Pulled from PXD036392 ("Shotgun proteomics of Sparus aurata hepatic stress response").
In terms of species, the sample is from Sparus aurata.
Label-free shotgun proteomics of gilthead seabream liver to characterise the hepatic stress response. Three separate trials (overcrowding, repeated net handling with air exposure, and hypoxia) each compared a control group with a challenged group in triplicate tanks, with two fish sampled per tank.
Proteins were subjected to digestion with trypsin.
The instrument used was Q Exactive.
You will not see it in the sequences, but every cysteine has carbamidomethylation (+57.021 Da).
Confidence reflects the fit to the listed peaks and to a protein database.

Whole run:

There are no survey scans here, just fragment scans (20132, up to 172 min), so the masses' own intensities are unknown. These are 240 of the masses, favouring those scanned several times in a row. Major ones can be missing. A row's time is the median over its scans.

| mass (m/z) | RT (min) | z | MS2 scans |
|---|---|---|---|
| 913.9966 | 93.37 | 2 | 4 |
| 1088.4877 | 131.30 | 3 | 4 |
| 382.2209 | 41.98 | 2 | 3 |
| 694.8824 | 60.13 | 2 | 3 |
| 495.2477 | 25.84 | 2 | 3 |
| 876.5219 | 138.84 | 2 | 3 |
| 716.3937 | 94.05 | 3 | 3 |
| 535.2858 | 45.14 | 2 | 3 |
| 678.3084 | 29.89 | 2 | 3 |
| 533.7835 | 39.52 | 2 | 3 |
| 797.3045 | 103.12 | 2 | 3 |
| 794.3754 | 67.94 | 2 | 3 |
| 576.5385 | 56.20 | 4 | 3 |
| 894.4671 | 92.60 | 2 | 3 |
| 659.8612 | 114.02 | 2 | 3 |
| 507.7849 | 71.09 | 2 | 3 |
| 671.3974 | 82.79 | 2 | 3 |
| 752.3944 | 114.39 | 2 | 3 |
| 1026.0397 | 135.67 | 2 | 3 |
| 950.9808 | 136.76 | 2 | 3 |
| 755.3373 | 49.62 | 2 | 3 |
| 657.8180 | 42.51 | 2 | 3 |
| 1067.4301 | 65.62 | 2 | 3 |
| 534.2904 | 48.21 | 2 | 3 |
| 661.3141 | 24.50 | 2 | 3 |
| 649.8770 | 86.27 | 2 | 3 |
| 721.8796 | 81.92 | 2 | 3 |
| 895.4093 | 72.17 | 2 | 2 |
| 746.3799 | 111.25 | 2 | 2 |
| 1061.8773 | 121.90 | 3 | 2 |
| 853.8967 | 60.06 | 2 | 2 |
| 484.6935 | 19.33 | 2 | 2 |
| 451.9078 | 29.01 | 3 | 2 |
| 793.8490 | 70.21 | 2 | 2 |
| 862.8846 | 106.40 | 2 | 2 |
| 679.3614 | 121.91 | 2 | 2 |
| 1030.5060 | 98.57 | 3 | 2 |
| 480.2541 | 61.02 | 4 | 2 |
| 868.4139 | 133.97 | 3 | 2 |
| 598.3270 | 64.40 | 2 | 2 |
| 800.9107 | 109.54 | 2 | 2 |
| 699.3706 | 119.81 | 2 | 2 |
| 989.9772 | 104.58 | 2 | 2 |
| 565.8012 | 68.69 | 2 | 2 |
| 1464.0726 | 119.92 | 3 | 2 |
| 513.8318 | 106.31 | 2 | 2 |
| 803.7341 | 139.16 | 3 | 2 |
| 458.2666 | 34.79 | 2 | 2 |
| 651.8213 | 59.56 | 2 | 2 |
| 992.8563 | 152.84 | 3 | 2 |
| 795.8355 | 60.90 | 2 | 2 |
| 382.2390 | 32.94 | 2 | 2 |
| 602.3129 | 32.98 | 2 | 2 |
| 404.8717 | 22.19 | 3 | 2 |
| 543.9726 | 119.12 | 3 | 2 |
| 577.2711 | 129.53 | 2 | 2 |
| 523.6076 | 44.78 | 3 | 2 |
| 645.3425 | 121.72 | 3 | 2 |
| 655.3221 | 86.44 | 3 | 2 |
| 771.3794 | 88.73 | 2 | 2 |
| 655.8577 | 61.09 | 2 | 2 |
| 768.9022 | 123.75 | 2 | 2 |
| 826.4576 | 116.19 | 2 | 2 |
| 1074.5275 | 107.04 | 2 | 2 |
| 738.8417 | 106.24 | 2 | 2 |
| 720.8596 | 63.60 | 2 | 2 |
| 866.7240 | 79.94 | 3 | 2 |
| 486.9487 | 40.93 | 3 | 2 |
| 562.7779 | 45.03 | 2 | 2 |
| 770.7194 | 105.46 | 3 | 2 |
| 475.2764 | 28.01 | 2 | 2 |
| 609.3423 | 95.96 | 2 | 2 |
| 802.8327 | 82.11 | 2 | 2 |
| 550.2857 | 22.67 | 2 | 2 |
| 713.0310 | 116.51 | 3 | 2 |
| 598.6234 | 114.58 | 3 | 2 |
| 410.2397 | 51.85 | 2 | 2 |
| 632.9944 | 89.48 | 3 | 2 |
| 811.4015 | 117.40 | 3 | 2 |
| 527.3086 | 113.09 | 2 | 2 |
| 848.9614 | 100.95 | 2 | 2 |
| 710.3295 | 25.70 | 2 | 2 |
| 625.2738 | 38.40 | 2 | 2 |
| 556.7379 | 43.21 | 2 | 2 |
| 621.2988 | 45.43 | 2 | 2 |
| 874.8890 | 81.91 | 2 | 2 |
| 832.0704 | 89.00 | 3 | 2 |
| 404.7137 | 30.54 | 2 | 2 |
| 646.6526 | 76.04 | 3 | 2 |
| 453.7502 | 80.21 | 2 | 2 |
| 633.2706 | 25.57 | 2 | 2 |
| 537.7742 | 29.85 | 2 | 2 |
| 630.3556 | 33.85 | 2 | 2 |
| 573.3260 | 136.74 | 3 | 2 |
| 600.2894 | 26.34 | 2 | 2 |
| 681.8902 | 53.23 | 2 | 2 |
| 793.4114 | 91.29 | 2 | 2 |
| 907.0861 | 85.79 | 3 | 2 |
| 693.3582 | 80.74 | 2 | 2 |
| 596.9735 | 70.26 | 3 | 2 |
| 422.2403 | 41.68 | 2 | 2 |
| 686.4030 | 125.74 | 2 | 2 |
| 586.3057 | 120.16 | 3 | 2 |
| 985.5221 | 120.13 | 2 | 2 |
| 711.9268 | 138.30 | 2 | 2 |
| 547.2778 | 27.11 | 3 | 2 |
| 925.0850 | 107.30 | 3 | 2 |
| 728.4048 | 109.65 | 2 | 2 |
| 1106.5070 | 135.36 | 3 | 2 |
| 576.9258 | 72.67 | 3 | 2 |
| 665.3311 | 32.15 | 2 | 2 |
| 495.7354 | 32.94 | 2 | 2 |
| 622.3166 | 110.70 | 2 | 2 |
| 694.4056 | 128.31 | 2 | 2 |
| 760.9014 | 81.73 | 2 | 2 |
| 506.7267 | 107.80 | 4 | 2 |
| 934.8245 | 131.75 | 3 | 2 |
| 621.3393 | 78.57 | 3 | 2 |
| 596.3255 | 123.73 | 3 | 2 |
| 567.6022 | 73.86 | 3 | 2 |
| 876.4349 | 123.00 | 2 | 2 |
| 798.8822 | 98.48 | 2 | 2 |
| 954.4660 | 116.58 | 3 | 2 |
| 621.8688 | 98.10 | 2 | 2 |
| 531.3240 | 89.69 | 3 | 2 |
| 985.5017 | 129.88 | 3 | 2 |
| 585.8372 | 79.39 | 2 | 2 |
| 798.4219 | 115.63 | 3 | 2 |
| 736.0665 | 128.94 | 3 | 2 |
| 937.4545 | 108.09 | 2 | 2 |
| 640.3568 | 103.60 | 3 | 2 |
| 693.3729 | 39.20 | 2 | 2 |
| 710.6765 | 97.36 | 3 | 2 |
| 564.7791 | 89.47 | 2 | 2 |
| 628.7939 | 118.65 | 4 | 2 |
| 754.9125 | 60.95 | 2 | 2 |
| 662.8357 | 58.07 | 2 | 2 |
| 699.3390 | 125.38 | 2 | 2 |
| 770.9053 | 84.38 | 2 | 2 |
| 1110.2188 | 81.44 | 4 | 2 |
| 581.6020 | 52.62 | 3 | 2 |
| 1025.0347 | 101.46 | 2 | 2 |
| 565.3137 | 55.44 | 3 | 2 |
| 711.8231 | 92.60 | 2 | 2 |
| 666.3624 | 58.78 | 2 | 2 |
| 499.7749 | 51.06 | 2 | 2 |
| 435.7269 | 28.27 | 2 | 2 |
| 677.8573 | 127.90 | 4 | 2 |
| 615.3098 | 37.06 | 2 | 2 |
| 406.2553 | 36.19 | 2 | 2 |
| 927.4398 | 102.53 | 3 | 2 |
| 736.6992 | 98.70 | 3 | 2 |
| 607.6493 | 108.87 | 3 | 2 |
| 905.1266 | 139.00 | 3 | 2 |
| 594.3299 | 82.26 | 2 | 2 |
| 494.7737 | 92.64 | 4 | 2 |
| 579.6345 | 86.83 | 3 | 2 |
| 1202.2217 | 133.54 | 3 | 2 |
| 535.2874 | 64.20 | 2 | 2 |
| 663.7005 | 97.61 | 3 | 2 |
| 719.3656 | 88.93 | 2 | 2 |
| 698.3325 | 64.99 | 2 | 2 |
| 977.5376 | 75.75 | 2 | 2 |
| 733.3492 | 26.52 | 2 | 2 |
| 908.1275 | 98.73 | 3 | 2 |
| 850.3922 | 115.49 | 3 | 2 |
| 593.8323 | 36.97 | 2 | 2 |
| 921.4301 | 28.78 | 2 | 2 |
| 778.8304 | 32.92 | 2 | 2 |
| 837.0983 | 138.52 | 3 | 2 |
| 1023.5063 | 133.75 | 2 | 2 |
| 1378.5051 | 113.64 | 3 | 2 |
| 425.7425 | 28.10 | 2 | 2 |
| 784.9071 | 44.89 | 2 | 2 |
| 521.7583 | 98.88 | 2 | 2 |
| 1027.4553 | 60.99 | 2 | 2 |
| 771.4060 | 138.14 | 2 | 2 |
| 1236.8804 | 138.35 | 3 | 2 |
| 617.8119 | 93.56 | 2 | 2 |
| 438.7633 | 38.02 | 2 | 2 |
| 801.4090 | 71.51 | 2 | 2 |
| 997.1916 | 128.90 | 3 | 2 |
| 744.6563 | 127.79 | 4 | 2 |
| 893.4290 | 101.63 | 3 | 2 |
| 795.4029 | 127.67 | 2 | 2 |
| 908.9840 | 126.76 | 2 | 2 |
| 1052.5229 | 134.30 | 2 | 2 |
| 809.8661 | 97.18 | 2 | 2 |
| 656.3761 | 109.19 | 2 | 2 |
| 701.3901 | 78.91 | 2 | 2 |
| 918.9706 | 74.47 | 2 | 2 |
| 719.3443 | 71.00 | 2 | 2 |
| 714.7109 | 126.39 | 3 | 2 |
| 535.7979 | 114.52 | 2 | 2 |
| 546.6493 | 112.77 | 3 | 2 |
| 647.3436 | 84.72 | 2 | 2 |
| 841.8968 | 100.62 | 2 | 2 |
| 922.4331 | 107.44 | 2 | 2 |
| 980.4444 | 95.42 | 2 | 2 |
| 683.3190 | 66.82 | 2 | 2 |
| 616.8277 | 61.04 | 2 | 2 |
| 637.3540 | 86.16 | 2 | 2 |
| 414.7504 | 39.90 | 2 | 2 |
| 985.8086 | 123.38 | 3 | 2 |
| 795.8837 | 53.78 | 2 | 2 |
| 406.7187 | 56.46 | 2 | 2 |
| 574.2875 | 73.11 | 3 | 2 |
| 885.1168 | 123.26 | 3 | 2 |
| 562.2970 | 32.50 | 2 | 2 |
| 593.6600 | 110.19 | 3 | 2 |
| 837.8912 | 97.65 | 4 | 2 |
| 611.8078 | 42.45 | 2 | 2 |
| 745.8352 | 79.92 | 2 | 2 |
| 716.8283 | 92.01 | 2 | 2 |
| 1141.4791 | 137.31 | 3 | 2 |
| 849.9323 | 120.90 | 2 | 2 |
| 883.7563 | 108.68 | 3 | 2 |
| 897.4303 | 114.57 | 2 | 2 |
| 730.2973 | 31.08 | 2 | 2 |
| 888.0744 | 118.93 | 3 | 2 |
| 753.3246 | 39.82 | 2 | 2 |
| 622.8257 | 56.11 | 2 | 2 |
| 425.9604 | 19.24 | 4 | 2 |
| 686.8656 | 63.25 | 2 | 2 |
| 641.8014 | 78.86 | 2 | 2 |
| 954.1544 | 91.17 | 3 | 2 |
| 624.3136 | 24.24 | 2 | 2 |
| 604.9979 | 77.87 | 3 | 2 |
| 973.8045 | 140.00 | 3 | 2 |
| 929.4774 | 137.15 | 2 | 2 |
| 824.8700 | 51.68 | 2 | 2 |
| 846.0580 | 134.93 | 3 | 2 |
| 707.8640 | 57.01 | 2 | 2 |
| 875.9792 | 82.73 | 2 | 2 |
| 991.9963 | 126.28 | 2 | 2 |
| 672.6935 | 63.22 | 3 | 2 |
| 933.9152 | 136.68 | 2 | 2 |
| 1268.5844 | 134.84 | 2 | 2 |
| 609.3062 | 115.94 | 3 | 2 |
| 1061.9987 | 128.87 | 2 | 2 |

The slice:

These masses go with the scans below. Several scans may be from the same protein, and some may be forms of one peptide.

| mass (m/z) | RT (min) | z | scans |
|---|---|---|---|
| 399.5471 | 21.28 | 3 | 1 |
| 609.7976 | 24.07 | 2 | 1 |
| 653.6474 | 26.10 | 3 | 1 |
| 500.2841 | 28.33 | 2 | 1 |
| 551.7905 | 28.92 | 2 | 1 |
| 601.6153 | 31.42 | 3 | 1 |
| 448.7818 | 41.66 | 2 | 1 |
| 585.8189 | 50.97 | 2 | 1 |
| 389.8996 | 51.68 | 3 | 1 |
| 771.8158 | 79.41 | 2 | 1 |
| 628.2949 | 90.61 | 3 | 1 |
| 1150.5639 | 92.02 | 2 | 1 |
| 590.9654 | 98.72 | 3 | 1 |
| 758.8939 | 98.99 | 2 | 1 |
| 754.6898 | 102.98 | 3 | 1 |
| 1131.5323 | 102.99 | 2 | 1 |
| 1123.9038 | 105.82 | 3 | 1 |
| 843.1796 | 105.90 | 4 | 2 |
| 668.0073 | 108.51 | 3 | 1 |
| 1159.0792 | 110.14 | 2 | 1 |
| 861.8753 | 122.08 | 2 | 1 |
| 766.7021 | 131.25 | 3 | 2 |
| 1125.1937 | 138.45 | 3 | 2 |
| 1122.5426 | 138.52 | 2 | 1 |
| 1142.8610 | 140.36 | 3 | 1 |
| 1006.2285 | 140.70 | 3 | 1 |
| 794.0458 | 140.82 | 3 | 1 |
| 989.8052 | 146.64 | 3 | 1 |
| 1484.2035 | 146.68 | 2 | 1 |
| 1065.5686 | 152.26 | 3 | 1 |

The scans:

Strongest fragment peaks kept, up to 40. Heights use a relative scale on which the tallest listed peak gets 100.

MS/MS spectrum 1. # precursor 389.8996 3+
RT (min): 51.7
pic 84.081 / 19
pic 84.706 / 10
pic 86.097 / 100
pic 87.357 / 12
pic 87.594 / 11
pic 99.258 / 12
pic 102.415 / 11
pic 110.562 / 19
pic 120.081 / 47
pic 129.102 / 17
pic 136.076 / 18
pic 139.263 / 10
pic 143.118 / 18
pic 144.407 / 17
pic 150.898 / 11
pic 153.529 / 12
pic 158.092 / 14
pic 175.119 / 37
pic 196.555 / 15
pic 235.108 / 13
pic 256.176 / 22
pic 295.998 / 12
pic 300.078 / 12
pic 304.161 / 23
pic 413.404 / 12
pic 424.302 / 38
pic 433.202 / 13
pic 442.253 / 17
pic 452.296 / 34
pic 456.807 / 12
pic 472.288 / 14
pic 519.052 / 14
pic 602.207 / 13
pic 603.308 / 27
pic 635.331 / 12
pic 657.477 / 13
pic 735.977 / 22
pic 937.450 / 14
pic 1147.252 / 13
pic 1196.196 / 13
Assigned peaks:
175.119,y1 +R
304.161,y2 +E
433.202,y3 +E
603.308,y5 +GL
256.176,b2 +RV
452.296,b4 +PV
158.092,y1-NH3
120.081,b2-NH3^2
424.302,a4
86.097,L/I immonium
Best match: RVPVLGLEER
Estimated probability: 0.99
Could also be: none

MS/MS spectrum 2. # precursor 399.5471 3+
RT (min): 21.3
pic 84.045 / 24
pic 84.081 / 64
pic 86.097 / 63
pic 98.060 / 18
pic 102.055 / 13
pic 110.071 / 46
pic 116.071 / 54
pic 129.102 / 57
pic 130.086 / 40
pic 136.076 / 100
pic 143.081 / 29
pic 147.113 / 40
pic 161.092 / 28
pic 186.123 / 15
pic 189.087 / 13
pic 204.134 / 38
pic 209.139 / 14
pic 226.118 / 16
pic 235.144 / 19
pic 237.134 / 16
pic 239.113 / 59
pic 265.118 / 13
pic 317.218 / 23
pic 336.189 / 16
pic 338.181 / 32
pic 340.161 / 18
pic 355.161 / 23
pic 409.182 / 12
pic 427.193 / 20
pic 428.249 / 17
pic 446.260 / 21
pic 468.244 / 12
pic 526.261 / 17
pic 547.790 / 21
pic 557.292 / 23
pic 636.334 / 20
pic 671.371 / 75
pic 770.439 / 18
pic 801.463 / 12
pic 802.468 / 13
Assigned peaks:
147.113,y1 +K
204.134,y2 +G
317.218,y3 +L
446.260,y4 +E
671.371,y6 +PQ
336.189,y6^2
770.439,y7 +V
189.087,b2 +ST
427.193,b4 +TH
526.261,b5 +V
129.102,y1-H2O
130.086,y1-NH3
186.123,y2-H2O
428.249,y4-H2O
557.292,y5-NH3
409.182,b4-H2O
161.092,a2
209.139,int. HV-CO
226.118,int. PQ
237.134,int. HV
239.113,int. TH
338.181,int. THV
340.161,int. TTH
355.161,int. PQE
468.244,int. PQEL
84.045,E-H2O immonium
84.081,K-NH3 immonium
86.097,L/I immonium
102.055,E immonium
110.071,H immonium
Best match: STTHVPQELGK
Estimated probability: 0.99
Could also be: none

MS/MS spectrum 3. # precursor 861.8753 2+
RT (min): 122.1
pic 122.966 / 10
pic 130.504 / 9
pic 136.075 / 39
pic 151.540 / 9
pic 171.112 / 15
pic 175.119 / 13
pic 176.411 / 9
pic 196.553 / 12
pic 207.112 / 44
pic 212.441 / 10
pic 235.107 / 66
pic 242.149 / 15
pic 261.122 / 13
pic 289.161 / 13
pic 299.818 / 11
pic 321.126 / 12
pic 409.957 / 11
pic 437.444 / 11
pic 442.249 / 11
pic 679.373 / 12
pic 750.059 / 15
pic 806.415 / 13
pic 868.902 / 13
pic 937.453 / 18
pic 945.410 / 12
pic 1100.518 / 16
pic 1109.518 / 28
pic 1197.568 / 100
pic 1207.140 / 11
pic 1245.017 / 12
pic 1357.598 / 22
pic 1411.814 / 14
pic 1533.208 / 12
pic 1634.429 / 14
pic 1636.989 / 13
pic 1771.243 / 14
Assigned peaks:
175.119,y1 +R
289.161,y3 +GG
806.415,y7
937.453,y8 +M
1100.518,y9 +Y
1197.568,y10 +P
1357.598,y11 +C
235.107,b2 +AY
207.112,a2
261.122,int. PY
136.075,Y immonium
Best match: AYMCPYMQFIEGGR
Estimated probability: 0.99
Could also be: none

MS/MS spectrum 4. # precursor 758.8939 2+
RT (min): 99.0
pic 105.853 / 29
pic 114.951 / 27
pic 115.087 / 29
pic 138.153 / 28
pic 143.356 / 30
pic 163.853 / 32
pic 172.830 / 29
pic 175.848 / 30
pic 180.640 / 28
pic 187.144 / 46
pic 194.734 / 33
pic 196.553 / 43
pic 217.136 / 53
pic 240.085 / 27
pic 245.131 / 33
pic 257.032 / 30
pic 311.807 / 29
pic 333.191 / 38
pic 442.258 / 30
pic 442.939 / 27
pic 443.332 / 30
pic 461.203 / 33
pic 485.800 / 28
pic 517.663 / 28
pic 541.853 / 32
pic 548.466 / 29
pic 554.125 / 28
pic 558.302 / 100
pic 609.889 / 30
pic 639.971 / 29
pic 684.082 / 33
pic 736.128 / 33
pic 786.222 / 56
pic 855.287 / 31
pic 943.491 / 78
Assigned peaks:
333.191,y2 +WK
558.302,y4 +PQ
943.491,y8
245.131,b2 +ML
461.203,b4 +DT
217.136,a2
Best match: MLDTIGISQPQWK
Estimated probability: 0.90
Could also be: none

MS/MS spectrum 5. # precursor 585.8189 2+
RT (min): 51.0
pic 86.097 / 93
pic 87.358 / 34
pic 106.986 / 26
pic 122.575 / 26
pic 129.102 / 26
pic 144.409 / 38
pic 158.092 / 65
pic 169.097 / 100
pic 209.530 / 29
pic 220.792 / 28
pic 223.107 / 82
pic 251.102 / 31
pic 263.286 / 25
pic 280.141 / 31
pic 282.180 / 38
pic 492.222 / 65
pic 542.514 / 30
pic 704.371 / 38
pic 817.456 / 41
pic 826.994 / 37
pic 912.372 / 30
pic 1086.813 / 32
Assigned peaks:
492.222,y4
704.371,y6 +LV
817.456,y7 +L
129.102,y1-H2O
158.092,a2
282.180,int. PAL
86.097,L/I immonium
Best match: NAPALLVACNK
Estimated probability: 0.90
Could also be: none

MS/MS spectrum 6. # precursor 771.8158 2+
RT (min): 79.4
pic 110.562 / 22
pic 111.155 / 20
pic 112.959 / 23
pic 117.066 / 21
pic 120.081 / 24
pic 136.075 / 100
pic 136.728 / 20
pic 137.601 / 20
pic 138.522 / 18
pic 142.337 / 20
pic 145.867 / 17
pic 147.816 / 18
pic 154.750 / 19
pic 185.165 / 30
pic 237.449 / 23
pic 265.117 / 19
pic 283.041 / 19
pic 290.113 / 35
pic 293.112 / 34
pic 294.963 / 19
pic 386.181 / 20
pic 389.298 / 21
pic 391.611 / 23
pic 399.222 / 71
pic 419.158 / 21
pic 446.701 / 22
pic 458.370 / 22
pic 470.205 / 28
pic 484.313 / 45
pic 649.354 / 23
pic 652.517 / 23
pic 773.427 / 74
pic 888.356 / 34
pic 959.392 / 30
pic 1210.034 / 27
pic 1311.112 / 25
Assigned peaks:
470.205,y3 +YCK
888.356,y7
959.392,y8 +A
290.113,b3-H2O
419.158,b4-H2O
117.066,a2
120.081,F immonium
136.075,Y immonium
Best match: GSYEFAATMDYCK
Estimated probability: 0.90
Could also be: none

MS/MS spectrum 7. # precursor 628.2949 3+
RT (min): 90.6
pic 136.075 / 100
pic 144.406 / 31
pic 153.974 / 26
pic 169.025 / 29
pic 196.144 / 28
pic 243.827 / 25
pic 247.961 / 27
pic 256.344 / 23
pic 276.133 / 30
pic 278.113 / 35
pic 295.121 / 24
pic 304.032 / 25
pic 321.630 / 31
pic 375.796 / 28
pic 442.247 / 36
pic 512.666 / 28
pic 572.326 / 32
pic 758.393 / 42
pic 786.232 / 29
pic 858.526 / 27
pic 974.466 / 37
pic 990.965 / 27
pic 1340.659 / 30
Assigned peaks:
572.326,y4
758.393,y6 +GE
974.466,y8 +TD
278.113,b2 +YN
136.075,Y immonium
Best match: YNNFQLETDGEHFLR
Estimated probability: 0.90
Could also be: none

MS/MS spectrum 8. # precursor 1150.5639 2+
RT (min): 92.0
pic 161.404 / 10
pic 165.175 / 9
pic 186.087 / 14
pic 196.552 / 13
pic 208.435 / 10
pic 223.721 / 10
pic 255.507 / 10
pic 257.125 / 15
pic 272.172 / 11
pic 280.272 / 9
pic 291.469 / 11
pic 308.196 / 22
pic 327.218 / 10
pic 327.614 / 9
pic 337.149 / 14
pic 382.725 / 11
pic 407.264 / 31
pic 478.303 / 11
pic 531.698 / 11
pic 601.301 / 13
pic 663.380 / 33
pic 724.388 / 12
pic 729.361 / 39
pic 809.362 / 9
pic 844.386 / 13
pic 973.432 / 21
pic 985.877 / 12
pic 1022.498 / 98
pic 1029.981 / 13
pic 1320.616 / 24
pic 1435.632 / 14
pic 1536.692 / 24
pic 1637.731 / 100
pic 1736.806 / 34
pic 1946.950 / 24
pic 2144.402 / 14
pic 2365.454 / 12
Assigned peaks:
272.172,y2 +PR
601.301,y6
729.361,y7 +Q
844.386,y8 +D
973.432,y9 +E
1320.616,y12 +FTV
1435.632,y13 +D
1536.692,y14 +T
1637.731,y15 +T
1736.806,y16 +V
1946.950,y18 +PL
1022.498,y19^2 +P
186.087,b2 +GQ
257.125,b3 +A
663.380,b7
337.149,b4-NH3
308.196,int. PPL
407.264,int. PPLV
Best match: GQAPPLVTTDFTVEDQGNASPR
Estimated probability: 0.99
Could also be: none

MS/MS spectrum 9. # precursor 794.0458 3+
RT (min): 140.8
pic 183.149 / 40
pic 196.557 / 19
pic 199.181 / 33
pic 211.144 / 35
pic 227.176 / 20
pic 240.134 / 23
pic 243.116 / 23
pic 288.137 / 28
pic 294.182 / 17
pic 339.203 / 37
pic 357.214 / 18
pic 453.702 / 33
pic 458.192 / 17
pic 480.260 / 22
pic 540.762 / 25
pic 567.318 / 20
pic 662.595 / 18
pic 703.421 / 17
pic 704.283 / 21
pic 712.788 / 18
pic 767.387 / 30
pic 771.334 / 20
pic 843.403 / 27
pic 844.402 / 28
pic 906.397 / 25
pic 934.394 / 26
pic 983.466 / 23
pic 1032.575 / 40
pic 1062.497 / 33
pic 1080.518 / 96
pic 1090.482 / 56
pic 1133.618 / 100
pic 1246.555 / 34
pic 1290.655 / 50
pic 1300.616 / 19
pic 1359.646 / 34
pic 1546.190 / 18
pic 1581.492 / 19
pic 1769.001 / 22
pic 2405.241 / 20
Assigned peaks:
294.182,y2 +FK
480.260,y3 +W
767.387,y5 +WT
983.466,y7 +TD
1080.518,y8 +P
540.762,y8^2
1290.655,y10 +PL
288.137,b3 +GVM
1090.482,b10
1300.616,b12 +PL
1062.497,y8-H2O
Best match: GVMVCVSHGYPLPTDWTWFK
Estimated probability: 0.90
Could also be: none

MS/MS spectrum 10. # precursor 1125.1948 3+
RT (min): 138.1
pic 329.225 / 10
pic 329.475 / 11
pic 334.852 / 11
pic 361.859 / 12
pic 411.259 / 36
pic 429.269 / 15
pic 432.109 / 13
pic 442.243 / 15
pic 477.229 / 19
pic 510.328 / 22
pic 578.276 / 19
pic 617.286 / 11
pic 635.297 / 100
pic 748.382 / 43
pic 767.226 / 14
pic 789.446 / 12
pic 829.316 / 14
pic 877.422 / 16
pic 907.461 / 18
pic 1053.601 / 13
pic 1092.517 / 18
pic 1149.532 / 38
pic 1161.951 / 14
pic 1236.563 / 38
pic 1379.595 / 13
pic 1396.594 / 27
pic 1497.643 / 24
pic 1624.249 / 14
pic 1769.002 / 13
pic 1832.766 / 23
Assigned peaks:
477.229,y4
578.276,y5 +T
635.297,y6 +G
748.382,y7 +L
877.422,y8 +E
1092.517,y10 +TN
1149.532,y11 +G
1236.563,y12 +S
1396.594,y13 +C
1497.643,y14 +T
1832.766,y17 +GDY
429.269,b4
617.286,y6-H2O
411.259,b4-H2O
510.328,b5-H2O
Best match: TILTVNDLSIENDIGDYTCSGTNELGTNTDK
Estimated probability: 0.90
Could also be: none

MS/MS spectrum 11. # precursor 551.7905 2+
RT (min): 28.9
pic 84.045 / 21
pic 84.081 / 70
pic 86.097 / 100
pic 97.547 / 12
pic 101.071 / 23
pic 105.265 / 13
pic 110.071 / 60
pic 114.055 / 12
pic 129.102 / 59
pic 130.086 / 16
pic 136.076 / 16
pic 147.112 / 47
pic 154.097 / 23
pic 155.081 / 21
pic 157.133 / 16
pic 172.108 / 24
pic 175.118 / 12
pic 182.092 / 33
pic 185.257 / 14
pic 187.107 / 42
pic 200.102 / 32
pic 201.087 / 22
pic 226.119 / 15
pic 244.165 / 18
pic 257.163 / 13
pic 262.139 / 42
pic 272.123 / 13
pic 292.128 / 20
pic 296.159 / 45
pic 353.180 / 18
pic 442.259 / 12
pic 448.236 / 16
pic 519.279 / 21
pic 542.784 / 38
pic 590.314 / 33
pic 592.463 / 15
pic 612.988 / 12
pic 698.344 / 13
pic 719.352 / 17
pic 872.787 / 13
Assigned peaks:
147.112,y1 +K
262.139,y2 +D
448.236,y4 +SV
519.279,y5 +A
590.314,y6 +A
719.352,y7 +E
200.102,b2 +QA
129.102,y1-H2O
130.086,y1-NH3
182.092,b2-H2O
296.159,b3-NH3
101.071,a1
172.108,a2
542.784,p-H2O^2
187.107,int. SV
201.087,int. AE
272.123,int. AEA
84.045,E-H2O immonium
84.081,K-NH3 immonium
86.097,L/I immonium
Best match: QALAEAASVDK
Estimated probability: 0.99
Could also be: none

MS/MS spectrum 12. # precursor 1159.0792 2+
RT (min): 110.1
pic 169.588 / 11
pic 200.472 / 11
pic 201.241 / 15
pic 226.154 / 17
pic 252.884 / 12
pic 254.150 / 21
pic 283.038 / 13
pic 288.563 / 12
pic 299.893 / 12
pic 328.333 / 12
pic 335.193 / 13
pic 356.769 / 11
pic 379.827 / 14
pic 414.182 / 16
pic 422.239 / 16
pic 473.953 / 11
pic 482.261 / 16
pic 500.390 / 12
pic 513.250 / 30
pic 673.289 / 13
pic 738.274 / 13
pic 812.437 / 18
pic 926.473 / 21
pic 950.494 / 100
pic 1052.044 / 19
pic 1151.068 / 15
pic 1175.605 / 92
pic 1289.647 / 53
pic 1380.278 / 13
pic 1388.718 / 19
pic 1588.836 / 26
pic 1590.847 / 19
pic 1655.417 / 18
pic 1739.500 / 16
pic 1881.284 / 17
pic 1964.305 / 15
Assigned peaks:
335.193,y3 +STK
482.261,y4 +F
950.494,y9
1175.605,y11 +PQ
1289.647,y12 +N
1388.718,y13 +V
1588.836,y15 +SL
254.150,int. PGV
414.182,int. PGVC
513.250,int. PGVCV
Best match: SEPGVCVSLVNPQPSNGLFSTK
Estimated probability: 0.90
Could also be: none

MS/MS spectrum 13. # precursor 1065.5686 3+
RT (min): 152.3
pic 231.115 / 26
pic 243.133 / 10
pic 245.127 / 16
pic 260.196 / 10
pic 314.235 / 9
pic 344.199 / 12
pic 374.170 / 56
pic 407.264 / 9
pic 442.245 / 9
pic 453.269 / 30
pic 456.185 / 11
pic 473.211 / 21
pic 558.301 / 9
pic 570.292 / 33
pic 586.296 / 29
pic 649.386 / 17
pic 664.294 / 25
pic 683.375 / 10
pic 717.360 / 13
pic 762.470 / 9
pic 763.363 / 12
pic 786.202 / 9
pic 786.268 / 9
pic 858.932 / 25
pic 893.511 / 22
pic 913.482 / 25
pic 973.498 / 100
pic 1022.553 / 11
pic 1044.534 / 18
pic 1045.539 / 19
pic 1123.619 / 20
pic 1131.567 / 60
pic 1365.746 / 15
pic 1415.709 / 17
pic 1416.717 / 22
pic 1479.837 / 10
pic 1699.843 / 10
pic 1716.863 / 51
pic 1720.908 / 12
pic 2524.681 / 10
Assigned peaks:
260.196,y2 +LK
664.294,y5 +CDE
763.363,y6 +V
973.498,y8 +PL
1044.534,y9 +A
1131.567,y10 +S
1415.709,y13 +GNL
1716.863,y16 +PGF
858.932,y16^2
231.115,b2 +MV
344.199,b3 +L
717.360,b6 +PFE
913.482,b8 +PV
1123.619,b10 +PI
1365.746,b12 +IE
1699.843,y16-NH3
243.133,int. IE
245.127,int. PF
374.170,int. PFE
407.264,int. PVPI
453.269,int. PIIE
473.211,int. PGFGN
570.292,int. PFEPV
586.296,int. PGFGNL
649.386,int. PVPIIE
1045.539,y9 13C
1416.717,y13 13C
Best match: MVLPFEPVPIIEIPGFGNLSAPLVCDELK
Estimated probability: 0.99
Could also be: none

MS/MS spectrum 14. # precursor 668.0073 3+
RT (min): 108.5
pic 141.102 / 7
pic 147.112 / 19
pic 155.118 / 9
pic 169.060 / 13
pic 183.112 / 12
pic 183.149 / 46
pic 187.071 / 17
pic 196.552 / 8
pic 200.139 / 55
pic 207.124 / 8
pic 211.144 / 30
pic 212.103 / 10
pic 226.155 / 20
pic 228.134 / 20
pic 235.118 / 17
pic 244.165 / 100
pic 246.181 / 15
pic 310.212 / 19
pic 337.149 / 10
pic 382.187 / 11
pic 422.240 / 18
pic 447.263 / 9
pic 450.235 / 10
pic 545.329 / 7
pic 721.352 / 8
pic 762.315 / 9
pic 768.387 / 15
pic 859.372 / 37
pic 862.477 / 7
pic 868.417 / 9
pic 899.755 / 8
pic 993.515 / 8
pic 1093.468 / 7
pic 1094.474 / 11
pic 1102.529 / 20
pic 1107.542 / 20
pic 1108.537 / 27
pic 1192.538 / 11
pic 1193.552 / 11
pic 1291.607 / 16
Assigned peaks:
147.112,y1 +K
244.165,y2 +P
721.352,y6
868.417,y7 +F
1102.529,y9 +PH
187.071,b2 +EG
226.155,y2-H2O
169.060,b2-H2O
337.149,b4-H2O
450.235,b5-H2O
310.212,int. PIV
382.187,int. FPH
Best match: EGAPIVVSFPHFYQADPK
Estimated probability: 0.90
Could also be: none

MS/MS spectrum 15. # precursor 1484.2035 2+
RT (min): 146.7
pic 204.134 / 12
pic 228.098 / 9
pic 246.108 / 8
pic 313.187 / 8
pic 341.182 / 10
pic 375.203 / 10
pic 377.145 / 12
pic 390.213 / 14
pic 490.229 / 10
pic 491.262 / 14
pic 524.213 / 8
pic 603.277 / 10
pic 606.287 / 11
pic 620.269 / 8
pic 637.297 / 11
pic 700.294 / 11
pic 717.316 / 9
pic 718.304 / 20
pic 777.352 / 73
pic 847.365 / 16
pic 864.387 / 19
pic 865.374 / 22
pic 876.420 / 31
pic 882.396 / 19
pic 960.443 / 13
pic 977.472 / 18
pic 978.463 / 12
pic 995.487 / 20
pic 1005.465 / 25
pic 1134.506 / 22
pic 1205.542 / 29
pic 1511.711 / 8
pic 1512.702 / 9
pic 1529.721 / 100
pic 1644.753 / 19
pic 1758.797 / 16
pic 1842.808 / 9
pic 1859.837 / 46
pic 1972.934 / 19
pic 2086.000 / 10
Assigned peaks:
204.134,y2 +GK
390.213,y3 +W
491.262,y4 +T
606.287,y5 +D
777.352,y7 +GN
876.420,y8 +V
1005.465,y9 +E
1134.506,y10 +E
1205.542,y11 +A
1529.721,y14 +PNL
1644.753,y15 +D
1758.797,y16 +N
1859.837,y17 +T
1972.934,y18 +I
2086.000,y19 +L
246.108,b3 +SGT
882.396,b8
995.487,b9 +L
1511.711,y14-H2O
1512.702,y14-NH3
1842.808,y17-NH3
228.098,b3-H2O
341.182,b4-H2O
603.277,b6-H2O
717.316,b7-H2O
718.304,b7-NH3
864.387,b8-H2O
865.374,b8-NH3
977.472,b9-H2O
978.463,b9-NH3
375.203,int. NFL
377.145,int. FDN
490.229,int. IFDN
524.213,int. FDNF
Best match: SGTIFDNFLITNDPNLAEEVGNDTWGK
Estimated probability: 0.99
Could also be: none

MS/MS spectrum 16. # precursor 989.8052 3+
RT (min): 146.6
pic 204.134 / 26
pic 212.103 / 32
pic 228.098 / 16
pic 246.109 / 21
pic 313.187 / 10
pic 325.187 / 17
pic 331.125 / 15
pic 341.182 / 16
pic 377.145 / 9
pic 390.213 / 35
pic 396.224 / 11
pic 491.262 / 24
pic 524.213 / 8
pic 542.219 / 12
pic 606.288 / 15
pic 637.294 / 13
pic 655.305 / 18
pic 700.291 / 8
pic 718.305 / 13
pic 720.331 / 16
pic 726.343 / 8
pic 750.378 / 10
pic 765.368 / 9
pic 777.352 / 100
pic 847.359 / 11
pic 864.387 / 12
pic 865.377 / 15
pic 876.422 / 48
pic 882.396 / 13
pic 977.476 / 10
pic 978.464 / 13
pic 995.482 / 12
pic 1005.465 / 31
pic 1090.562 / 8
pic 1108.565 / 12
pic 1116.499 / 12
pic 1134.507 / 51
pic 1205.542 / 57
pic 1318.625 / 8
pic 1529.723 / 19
The same neutral mass as scan 15, in a different charge state and at about the same time. Shared peaks include that scan's y4, y5, y7, y8, y9, y10, y11 and y14.
Assigned peaks:
204.134,y2 +GK
390.213,y3 +W
491.262,y4 +T
606.288,y5 +D
720.331,y6 +N
777.352,y7 +G
876.422,y8 +V
1005.465,y9 +E
1134.507,y10 +E
1205.542,y11 +A
1318.625,y12 +L
1529.723,y14 +PN
765.368,y14^2
246.109,b3 +SGT
882.396,b8
995.482,b9 +L
1108.565,b10 +I
1116.499,y10-H2O
228.098,b3-H2O
341.182,b4-H2O
718.305,b7-NH3
864.387,b8-H2O
865.377,b8-NH3
977.476,b9-H2O
978.464,b9-NH3
1090.562,b10-H2O
212.103,int. PN
325.187,int. PNL
331.125,int. TND
377.145,int. FDN
396.224,int. PNLA
524.213,int. FDNF
Best match: SGTIFDNFLITNDPNLAEEVGNDTWGK
Estimated probability: 0.99
Could also be: none

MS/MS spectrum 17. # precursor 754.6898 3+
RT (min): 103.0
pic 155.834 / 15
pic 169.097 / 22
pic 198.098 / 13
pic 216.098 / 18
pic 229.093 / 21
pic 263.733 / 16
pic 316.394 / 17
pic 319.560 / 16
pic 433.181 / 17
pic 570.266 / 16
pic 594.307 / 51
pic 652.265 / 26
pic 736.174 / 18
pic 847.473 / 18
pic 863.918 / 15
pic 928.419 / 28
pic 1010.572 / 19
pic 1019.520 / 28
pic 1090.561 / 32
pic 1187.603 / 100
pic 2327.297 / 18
Assigned peaks:
847.473,y8
1019.520,y10 +GD
1090.561,y11 +A
1187.603,y12 +P
594.307,y12^2
229.093,b2 +NN
652.265,b7-NH3
169.097,int. PA
216.098,int. TN
Best match: NNPTNAGFCVPAGDCLGTGVLK
Estimated probability: 0.60
Could also be: another sequence or form (prob. 0.40)

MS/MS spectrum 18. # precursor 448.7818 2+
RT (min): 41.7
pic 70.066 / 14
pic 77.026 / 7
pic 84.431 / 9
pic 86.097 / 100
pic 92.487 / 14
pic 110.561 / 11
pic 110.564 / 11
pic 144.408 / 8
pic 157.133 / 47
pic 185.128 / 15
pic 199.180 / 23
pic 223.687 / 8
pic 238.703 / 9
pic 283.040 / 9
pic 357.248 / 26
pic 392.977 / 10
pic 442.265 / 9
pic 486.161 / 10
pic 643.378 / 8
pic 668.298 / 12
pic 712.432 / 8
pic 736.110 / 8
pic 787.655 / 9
Assigned peaks:
357.248,y3 +PLK
712.432,y6 +LNQ
185.128,b2 +AI
157.133,a2
70.066,P immonium
86.097,L/I immonium
Best match: AILNQPLK
Estimated probability: 0.80
Could also be: another sequence or form (prob. 0.20)

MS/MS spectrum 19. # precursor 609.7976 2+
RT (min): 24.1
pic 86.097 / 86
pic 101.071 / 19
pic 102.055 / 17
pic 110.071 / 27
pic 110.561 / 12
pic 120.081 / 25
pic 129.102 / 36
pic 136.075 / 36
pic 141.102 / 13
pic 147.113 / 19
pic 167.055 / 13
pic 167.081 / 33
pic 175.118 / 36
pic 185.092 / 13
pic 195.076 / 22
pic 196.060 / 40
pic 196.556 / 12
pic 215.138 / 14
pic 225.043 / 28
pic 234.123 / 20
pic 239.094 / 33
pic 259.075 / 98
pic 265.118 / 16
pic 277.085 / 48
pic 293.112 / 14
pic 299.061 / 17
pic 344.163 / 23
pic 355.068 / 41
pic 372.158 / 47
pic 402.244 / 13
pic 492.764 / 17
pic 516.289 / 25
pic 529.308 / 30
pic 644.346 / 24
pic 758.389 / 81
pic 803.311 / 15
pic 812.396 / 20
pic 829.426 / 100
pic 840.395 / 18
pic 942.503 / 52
Assigned peaks:
175.118,y1 +R
402.244,y3 +NL
516.289,y4 +N
644.346,y5 +Q
758.389,y6 +N
829.426,y7 +A
942.503,y8 +I
277.085,b2 +EM[Oxidation]
812.396,y7-NH3
259.075,b2-H2O
372.158,b3-H2O
102.055,a1
86.097,L/I immonium
101.071,Q immonium
Best match: EM[Oxidation]IANQNNLR
Estimated probability: 0.99
Could also be: none

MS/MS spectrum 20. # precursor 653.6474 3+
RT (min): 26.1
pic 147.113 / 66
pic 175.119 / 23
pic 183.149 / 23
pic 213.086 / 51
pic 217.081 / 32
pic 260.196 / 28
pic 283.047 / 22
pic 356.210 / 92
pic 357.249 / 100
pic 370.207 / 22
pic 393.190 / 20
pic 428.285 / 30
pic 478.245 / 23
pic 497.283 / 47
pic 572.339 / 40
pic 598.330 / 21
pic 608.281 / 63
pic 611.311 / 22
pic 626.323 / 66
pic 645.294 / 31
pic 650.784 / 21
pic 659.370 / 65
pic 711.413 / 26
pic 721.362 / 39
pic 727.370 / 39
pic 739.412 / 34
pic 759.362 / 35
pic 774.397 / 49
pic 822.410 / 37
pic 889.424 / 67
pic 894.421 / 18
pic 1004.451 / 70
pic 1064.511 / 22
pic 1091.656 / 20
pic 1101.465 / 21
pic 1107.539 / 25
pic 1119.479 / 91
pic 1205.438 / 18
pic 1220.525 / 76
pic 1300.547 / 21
Assigned peaks:
147.113,y1 +K
260.196,y2 +L
357.249,y3 +P
428.285,y4 +A
572.339,y6 +GS
659.370,y7 +S
774.397,y8 +D
889.424,y9 +D
1004.451,y10 +D
1119.479,y11 +D
1220.525,y12 +T
497.283,b4
626.323,b5 +E
739.412,b6 +I
370.207,b6^2
478.245,b8^2 +TD
650.784,b11^2 +DDD
1101.465,y11-H2O
598.330,a5
711.413,a6
213.086,int. PD
217.081,int. TD
Best match: RKPDEITDDDDSGSAPLK
Estimated probability: 0.99
Could also be: none

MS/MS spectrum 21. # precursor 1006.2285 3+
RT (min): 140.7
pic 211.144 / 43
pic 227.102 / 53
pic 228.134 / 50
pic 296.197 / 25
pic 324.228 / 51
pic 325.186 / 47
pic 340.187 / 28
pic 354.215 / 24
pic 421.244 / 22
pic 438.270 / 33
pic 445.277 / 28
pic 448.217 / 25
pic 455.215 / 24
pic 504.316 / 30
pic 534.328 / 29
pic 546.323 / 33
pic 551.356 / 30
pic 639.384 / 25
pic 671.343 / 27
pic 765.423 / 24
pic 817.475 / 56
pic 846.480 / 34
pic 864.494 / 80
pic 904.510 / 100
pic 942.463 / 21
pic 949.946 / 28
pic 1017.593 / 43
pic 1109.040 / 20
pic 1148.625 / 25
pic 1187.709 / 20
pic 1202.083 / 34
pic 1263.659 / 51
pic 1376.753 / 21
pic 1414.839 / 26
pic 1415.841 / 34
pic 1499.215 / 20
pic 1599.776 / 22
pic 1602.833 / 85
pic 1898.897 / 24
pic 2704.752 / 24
Assigned peaks:
445.277,y4
546.323,y5 +T
817.475,y8 +GTI
904.510,y9 +S
1017.593,y10 +L
1148.625,y11 +M
1263.659,y12 +D
1376.753,y13 +I
1602.833,y15 +PE
228.134,b2 +IN
325.186,b3 +P
438.270,b4 +L
551.356,b5 +L
1414.839,b14
421.244,b4-NH3
534.328,b5-NH3
211.144,int. PL
227.102,int. PE
324.228,int. PLL
340.187,int. PEI
354.215,int. PQK
455.215,int. PEID
1415.841,b14 13C
Best match: INPLLPQKPVAGSVPEIDMLSGTITGQLK
Estimated probability: 0.90
Could also be: none

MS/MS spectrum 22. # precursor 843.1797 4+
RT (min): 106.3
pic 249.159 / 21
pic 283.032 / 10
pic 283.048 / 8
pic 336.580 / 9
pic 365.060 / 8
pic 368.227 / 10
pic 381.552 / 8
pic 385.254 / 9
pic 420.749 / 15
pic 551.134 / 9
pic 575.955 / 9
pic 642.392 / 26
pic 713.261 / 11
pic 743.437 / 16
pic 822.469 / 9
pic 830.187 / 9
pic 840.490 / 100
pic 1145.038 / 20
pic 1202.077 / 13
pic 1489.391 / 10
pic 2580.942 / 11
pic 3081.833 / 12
Assigned peaks:
385.254,y3 +PIR
642.392,y6 +TGV
743.437,y7 +T
840.490,y8 +P
420.749,y8^2
1145.038,b20^2
368.227,y3-NH3
249.159,a2
Best match: YINAVDGLSPNKEEHETYLDLQPTTGVPIR
Estimated probability: 0.60
Could also be: another sequence or form (prob. 0.40)

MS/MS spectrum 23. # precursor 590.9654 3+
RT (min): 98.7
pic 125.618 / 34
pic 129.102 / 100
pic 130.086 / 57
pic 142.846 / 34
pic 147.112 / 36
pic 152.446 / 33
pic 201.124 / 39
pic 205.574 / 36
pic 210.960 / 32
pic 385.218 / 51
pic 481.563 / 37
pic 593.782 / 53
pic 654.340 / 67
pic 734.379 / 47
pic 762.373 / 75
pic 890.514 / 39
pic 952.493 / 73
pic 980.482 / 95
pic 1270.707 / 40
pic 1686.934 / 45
Assigned peaks:
147.112,y1 +K
654.340,y6
385.218,b3 +RID
762.373,b6 +FTE
980.482,b8 +AF
129.102,y1-H2O
130.086,y1-NH3
201.124,y2-NH3
593.782,b10-H2O^2
734.379,a6
Best match: RIDFTEAFHSFTTAK
Estimated probability: 0.90
Could also be: none

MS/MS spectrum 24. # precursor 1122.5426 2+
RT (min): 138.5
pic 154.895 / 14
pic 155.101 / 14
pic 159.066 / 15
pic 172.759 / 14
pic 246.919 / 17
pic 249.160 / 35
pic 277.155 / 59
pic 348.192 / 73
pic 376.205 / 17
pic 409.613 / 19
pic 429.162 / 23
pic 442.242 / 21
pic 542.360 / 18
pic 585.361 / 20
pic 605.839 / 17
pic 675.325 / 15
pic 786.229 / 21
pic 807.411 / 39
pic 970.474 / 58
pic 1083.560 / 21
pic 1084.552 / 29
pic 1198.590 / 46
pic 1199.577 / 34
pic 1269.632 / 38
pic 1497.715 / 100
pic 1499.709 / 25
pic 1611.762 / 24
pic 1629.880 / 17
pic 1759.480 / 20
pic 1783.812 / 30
Assigned peaks:
807.411,y7
970.474,y8 +Y
1083.560,y9 +I
1198.590,y10 +D
1269.632,y11 +A
1497.715,y13 +PM
1611.762,y14 +N
1783.812,y16 +GD
277.155,b2 +LY
348.192,b3 +A
249.160,a2
Best match: LYAIGDNPMADIYGANLYNR
Estimated probability: 0.99
Could also be: none

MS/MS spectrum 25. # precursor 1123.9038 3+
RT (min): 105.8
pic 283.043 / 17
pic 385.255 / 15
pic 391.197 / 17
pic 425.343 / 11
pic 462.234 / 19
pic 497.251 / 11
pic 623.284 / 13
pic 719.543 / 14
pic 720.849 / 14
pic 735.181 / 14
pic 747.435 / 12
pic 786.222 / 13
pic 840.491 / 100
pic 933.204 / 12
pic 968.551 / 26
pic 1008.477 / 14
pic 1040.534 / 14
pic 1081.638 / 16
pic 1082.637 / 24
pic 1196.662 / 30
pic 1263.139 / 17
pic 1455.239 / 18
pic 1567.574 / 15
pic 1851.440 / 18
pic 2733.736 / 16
Assigned peaks:
385.255,y3 +PIR
840.491,y8
968.551,y9 +Q
1081.638,y10 +L
1196.662,y11 +D
391.197,b3 +YIN
462.234,b4 +A
Best match: YINAVDGLSPNKEEHETYLDLQPTTGVPIR
Estimated probability: 0.60
Could also be: another sequence or form (prob. 0.40)

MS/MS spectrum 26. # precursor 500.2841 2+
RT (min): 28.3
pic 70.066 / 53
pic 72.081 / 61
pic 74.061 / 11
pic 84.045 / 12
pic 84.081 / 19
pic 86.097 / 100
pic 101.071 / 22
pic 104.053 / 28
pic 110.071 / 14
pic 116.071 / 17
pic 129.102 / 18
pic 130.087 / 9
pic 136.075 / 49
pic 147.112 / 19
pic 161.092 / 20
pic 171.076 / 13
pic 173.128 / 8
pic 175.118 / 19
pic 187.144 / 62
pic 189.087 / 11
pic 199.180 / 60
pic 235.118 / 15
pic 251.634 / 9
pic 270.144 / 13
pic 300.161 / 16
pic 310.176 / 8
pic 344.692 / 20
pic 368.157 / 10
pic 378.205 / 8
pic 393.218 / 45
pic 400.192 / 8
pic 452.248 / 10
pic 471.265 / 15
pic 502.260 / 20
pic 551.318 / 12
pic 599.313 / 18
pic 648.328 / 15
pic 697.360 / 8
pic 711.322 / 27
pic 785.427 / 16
Assigned peaks:
147.112,y1 +K
310.176,y2 +Y
452.248,y4 +AA
551.318,y5 +V
344.692,y6^2 +H
785.427,y7 +P
393.218,y7^2
129.102,y1-H2O
130.087,y1-NH3
74.061,a1
187.144,a2
235.118,int. PH
70.066,P immonium
72.081,V immonium
84.081,K-NH3 immonium
86.097,L/I immonium
110.071,H immonium
136.075,Y immonium
Best match: TLPHVAAYK
Estimated probability: 0.99
Could also be: none

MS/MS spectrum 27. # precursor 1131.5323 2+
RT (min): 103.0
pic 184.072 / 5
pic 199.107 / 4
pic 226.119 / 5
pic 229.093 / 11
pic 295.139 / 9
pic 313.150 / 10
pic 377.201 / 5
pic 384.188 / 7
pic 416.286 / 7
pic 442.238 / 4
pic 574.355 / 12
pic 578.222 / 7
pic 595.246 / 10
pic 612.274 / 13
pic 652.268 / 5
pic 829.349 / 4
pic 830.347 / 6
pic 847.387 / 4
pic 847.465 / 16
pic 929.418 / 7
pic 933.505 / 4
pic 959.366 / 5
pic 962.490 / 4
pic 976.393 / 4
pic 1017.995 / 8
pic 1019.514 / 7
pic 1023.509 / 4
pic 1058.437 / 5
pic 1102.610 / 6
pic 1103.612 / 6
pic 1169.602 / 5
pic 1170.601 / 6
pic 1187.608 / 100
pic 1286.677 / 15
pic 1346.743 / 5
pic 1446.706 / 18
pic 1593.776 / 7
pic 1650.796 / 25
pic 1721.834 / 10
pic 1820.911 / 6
Assigned peaks:
416.286,y4
574.355,y6 +GT
847.465,y8 +CL
962.490,y9 +D
1019.514,y10 +G
1187.608,y12 +PA
1286.677,y13 +V
1446.706,y14 +C
1593.776,y15 +F
1650.796,y16 +G
1721.834,y17 +A
229.093,b2 +NN
612.274,b6
976.393,b9 +GFC
1169.602,y12-H2O
595.246,b6-NH3
652.268,b7-NH3
959.366,b9-NH3
1058.437,b10-NH3
199.107,int. PT
226.119,int. PAG
295.139,int. NPT-H2O
313.150,int. NPT
384.188,int. PTNA
1170.601,y12-H2O 13C
Best match: NNPTNAGFCVPAGDCLGTGVLK
Estimated probability: 0.99
Could also be: none

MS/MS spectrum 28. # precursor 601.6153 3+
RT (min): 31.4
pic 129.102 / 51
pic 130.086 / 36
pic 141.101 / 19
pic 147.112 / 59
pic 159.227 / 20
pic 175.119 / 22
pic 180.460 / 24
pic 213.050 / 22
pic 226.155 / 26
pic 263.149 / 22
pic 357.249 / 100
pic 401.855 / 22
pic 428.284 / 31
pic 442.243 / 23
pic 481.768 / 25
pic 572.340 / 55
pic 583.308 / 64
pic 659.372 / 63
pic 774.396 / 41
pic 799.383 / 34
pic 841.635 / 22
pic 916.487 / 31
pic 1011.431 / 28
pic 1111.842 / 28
Relative to scan 20, this peptide measures about 156.10 Da lighter. Recurring here: that scan's y1, y3, y4, y6, y7 and y8. Moved by the same mass: that scan's b6 to 583.308 (b5 here).
Assigned peaks:
147.112,y1 +K
357.249,y3 +PL
428.284,y4 +A
572.340,y6 +GS
659.372,y7 +S
774.396,y8 +D
226.155,b2 +KP
583.308,b5 +DEI
799.383,b7 +TD
129.102,y1-H2O
130.086,y1-NH3
1011.431,b9-H2O
Best match: KPDEITDDDDSGSAPLK
Estimated probability: 0.99
Could also be: none

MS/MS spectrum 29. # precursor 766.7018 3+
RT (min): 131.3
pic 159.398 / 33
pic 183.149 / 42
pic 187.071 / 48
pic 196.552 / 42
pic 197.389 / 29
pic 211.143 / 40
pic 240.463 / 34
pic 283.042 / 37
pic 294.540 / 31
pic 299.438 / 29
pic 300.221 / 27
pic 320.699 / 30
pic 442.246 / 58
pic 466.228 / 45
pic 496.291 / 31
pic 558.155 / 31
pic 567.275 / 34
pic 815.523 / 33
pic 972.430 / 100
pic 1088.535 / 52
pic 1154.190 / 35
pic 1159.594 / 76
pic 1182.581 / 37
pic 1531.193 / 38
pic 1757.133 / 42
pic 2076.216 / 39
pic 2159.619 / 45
Assigned peaks:
466.228,y4
567.275,y5 +T
972.430,y8 +FEE
187.071,b2 +GE
Best match: GEDFVDRPSIPLFEETFGDK
Estimated probability: 0.90
Could also be: none

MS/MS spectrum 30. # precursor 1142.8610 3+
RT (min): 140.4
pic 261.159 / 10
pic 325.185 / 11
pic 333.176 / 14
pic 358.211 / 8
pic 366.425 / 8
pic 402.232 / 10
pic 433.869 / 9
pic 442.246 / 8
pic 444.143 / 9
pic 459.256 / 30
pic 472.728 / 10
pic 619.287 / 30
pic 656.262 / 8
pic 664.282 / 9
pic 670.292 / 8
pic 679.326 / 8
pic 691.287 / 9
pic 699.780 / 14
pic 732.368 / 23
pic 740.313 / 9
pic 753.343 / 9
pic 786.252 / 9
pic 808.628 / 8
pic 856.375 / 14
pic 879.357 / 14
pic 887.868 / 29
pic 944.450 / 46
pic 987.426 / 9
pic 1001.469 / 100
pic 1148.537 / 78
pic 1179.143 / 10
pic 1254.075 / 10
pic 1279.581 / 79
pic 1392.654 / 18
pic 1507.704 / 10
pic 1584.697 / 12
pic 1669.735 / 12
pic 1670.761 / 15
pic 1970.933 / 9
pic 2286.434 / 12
Assigned peaks:
402.232,y4
459.256,y5 +G
619.287,y6 +C
732.368,y7 +I
944.450,y9 +PD
472.728,y9^2
1001.469,y10 +G
1148.537,y11 +F
1279.581,y12 +M
1392.654,y13 +I
261.159,b2 +LF
358.211,b3 +P
Best match: LFPSGLNQEEM[Oxidation]HGDSVYNIMFGPDICGPGTK
Estimated probability: 0.85
Could also be: another sequence or form (prob. 0.15)

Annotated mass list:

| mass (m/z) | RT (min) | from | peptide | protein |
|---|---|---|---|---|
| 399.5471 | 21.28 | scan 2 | STTHVPQELGK | ZMPSTE24 |
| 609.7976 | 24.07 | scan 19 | EM[Oxidation]IANQNNLR | LARS1 |
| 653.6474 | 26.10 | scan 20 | RKPDEITDDDDSGSAPLK | BSG |
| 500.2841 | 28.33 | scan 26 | TLPHVAAYK | BSG |
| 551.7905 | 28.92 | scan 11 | QALAEAASVDK | KYAT3 |
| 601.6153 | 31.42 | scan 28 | KPDEITDDDDSGSAPLK | BSG |
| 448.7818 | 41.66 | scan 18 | AILNQPLK (uncertain) | SEC24D, if the peptide is right |
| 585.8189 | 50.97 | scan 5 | NAPALLVACNK | srprb |
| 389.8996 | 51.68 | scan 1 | RVPVLGLEER | LARS1 |
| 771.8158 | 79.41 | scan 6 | GSYEFAATMDYCK | SEC24D |
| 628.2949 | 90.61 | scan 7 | YNNFQLETDGEHFLR | SEC24D |
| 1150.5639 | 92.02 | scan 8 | GQAPPLVTTDFTVEDQGNASPR | SEC24D |
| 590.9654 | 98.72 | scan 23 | RIDFTEAFHSFTTAK | scarb2a |
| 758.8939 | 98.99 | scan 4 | MLDTIGISQPQWK | CAD |
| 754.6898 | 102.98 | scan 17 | NNPTNAGFCVPAGDCLGTGVLK (uncertain) | scarb2a, if the peptide is right |
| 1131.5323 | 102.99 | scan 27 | NNPTNAGFCVPAGDCLGTGVLK | scarb2a |
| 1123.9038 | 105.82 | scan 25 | YINAVDGLSPNKEEHETYLDLQPTTGVPIR (uncertain) | scarb2a, if the peptide is right |
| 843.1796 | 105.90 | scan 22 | YINAVDGLSPNKEEHETYLDLQPTTGVPIR (uncertain) | scarb2a, if the peptide is right |
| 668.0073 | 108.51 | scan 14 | EGAPIVVSFPHFYQADPK | scarb2a |
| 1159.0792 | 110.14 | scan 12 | SEPGVCVSLVNPQPSNGLFSTK | LARS1 |
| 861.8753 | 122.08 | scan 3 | AYMCPYMQFIEGGR | SEC24D |
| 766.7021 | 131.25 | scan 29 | GEDFVDRPSIPLFEETFGDK | Cytochrome P450 2J6-like (A0A671W0W8) |
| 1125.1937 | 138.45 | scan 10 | TILTVNDLSIENDIGDYTCSGTNELGTNTDK | BSG |
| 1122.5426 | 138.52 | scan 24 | LYAIGDNPMADIYGANLYNR | HDHD5 |
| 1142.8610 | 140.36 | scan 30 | LFPSGLNQEEM[Oxidation]HGDSVYNIMFGPDICGPGTK | CALR |
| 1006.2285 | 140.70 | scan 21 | INPLLPQKPVAGSVPEIDMLSGTITGQLK | DHTKD1 |
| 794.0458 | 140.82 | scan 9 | GVMVCVSHGYPLPTDWTWFK | BSG |
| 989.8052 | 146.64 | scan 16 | SGTIFDNFLITNDPNLAEEVGNDTWGK | CALR |
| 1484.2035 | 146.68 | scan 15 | SGTIFDNFLITNDPNLAEEVGNDTWGK | CALR |
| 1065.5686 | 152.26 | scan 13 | MVLPFEPVPIIEIPGFGNLSAPLVCDELK | LARS1 |

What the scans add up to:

- Scans 1, 12, 13 and 19: 4 peptides of Leucine--tRNA ligase, cytoplasmic (LARS1, A0A671UWT6). These scans cover residues 432-460, 786-795, 1073-1094 and 1137-1146 of its 1186 residues.
- Scans 3, 6, 7 and 8: 4 peptides of SEC24 homolog D, COPII coat complex component (SEC24D, A0A671YUA6). These scans cover residues 388-409, 467-480, 519-531 and 760-774 of its 1131 residues. Scan 18 may belong here too.
- Scans 9, 10, 20, 26 and 28: 5 peptides of Basigin (BSG, A0A671UCS6). These scans cover residues 225-233, 244-263, 289-319 and 355-372 of its 390 residues.
- Scans 14, 23 and 27: 3 peptides of Scavenger receptor class B, member 2a (scarb2a, A0A671U7Z2). These scans cover residues 311-332, 338-355 and 476-490 of its 530 residues. Scans 17, 22 and 25 may belong here too.
- Scans 15, 16 and 30: 2 peptides of Calreticulin (CALR, A0A671VE88). These scans cover residues 113-143 and 324-350 of its 414 residues.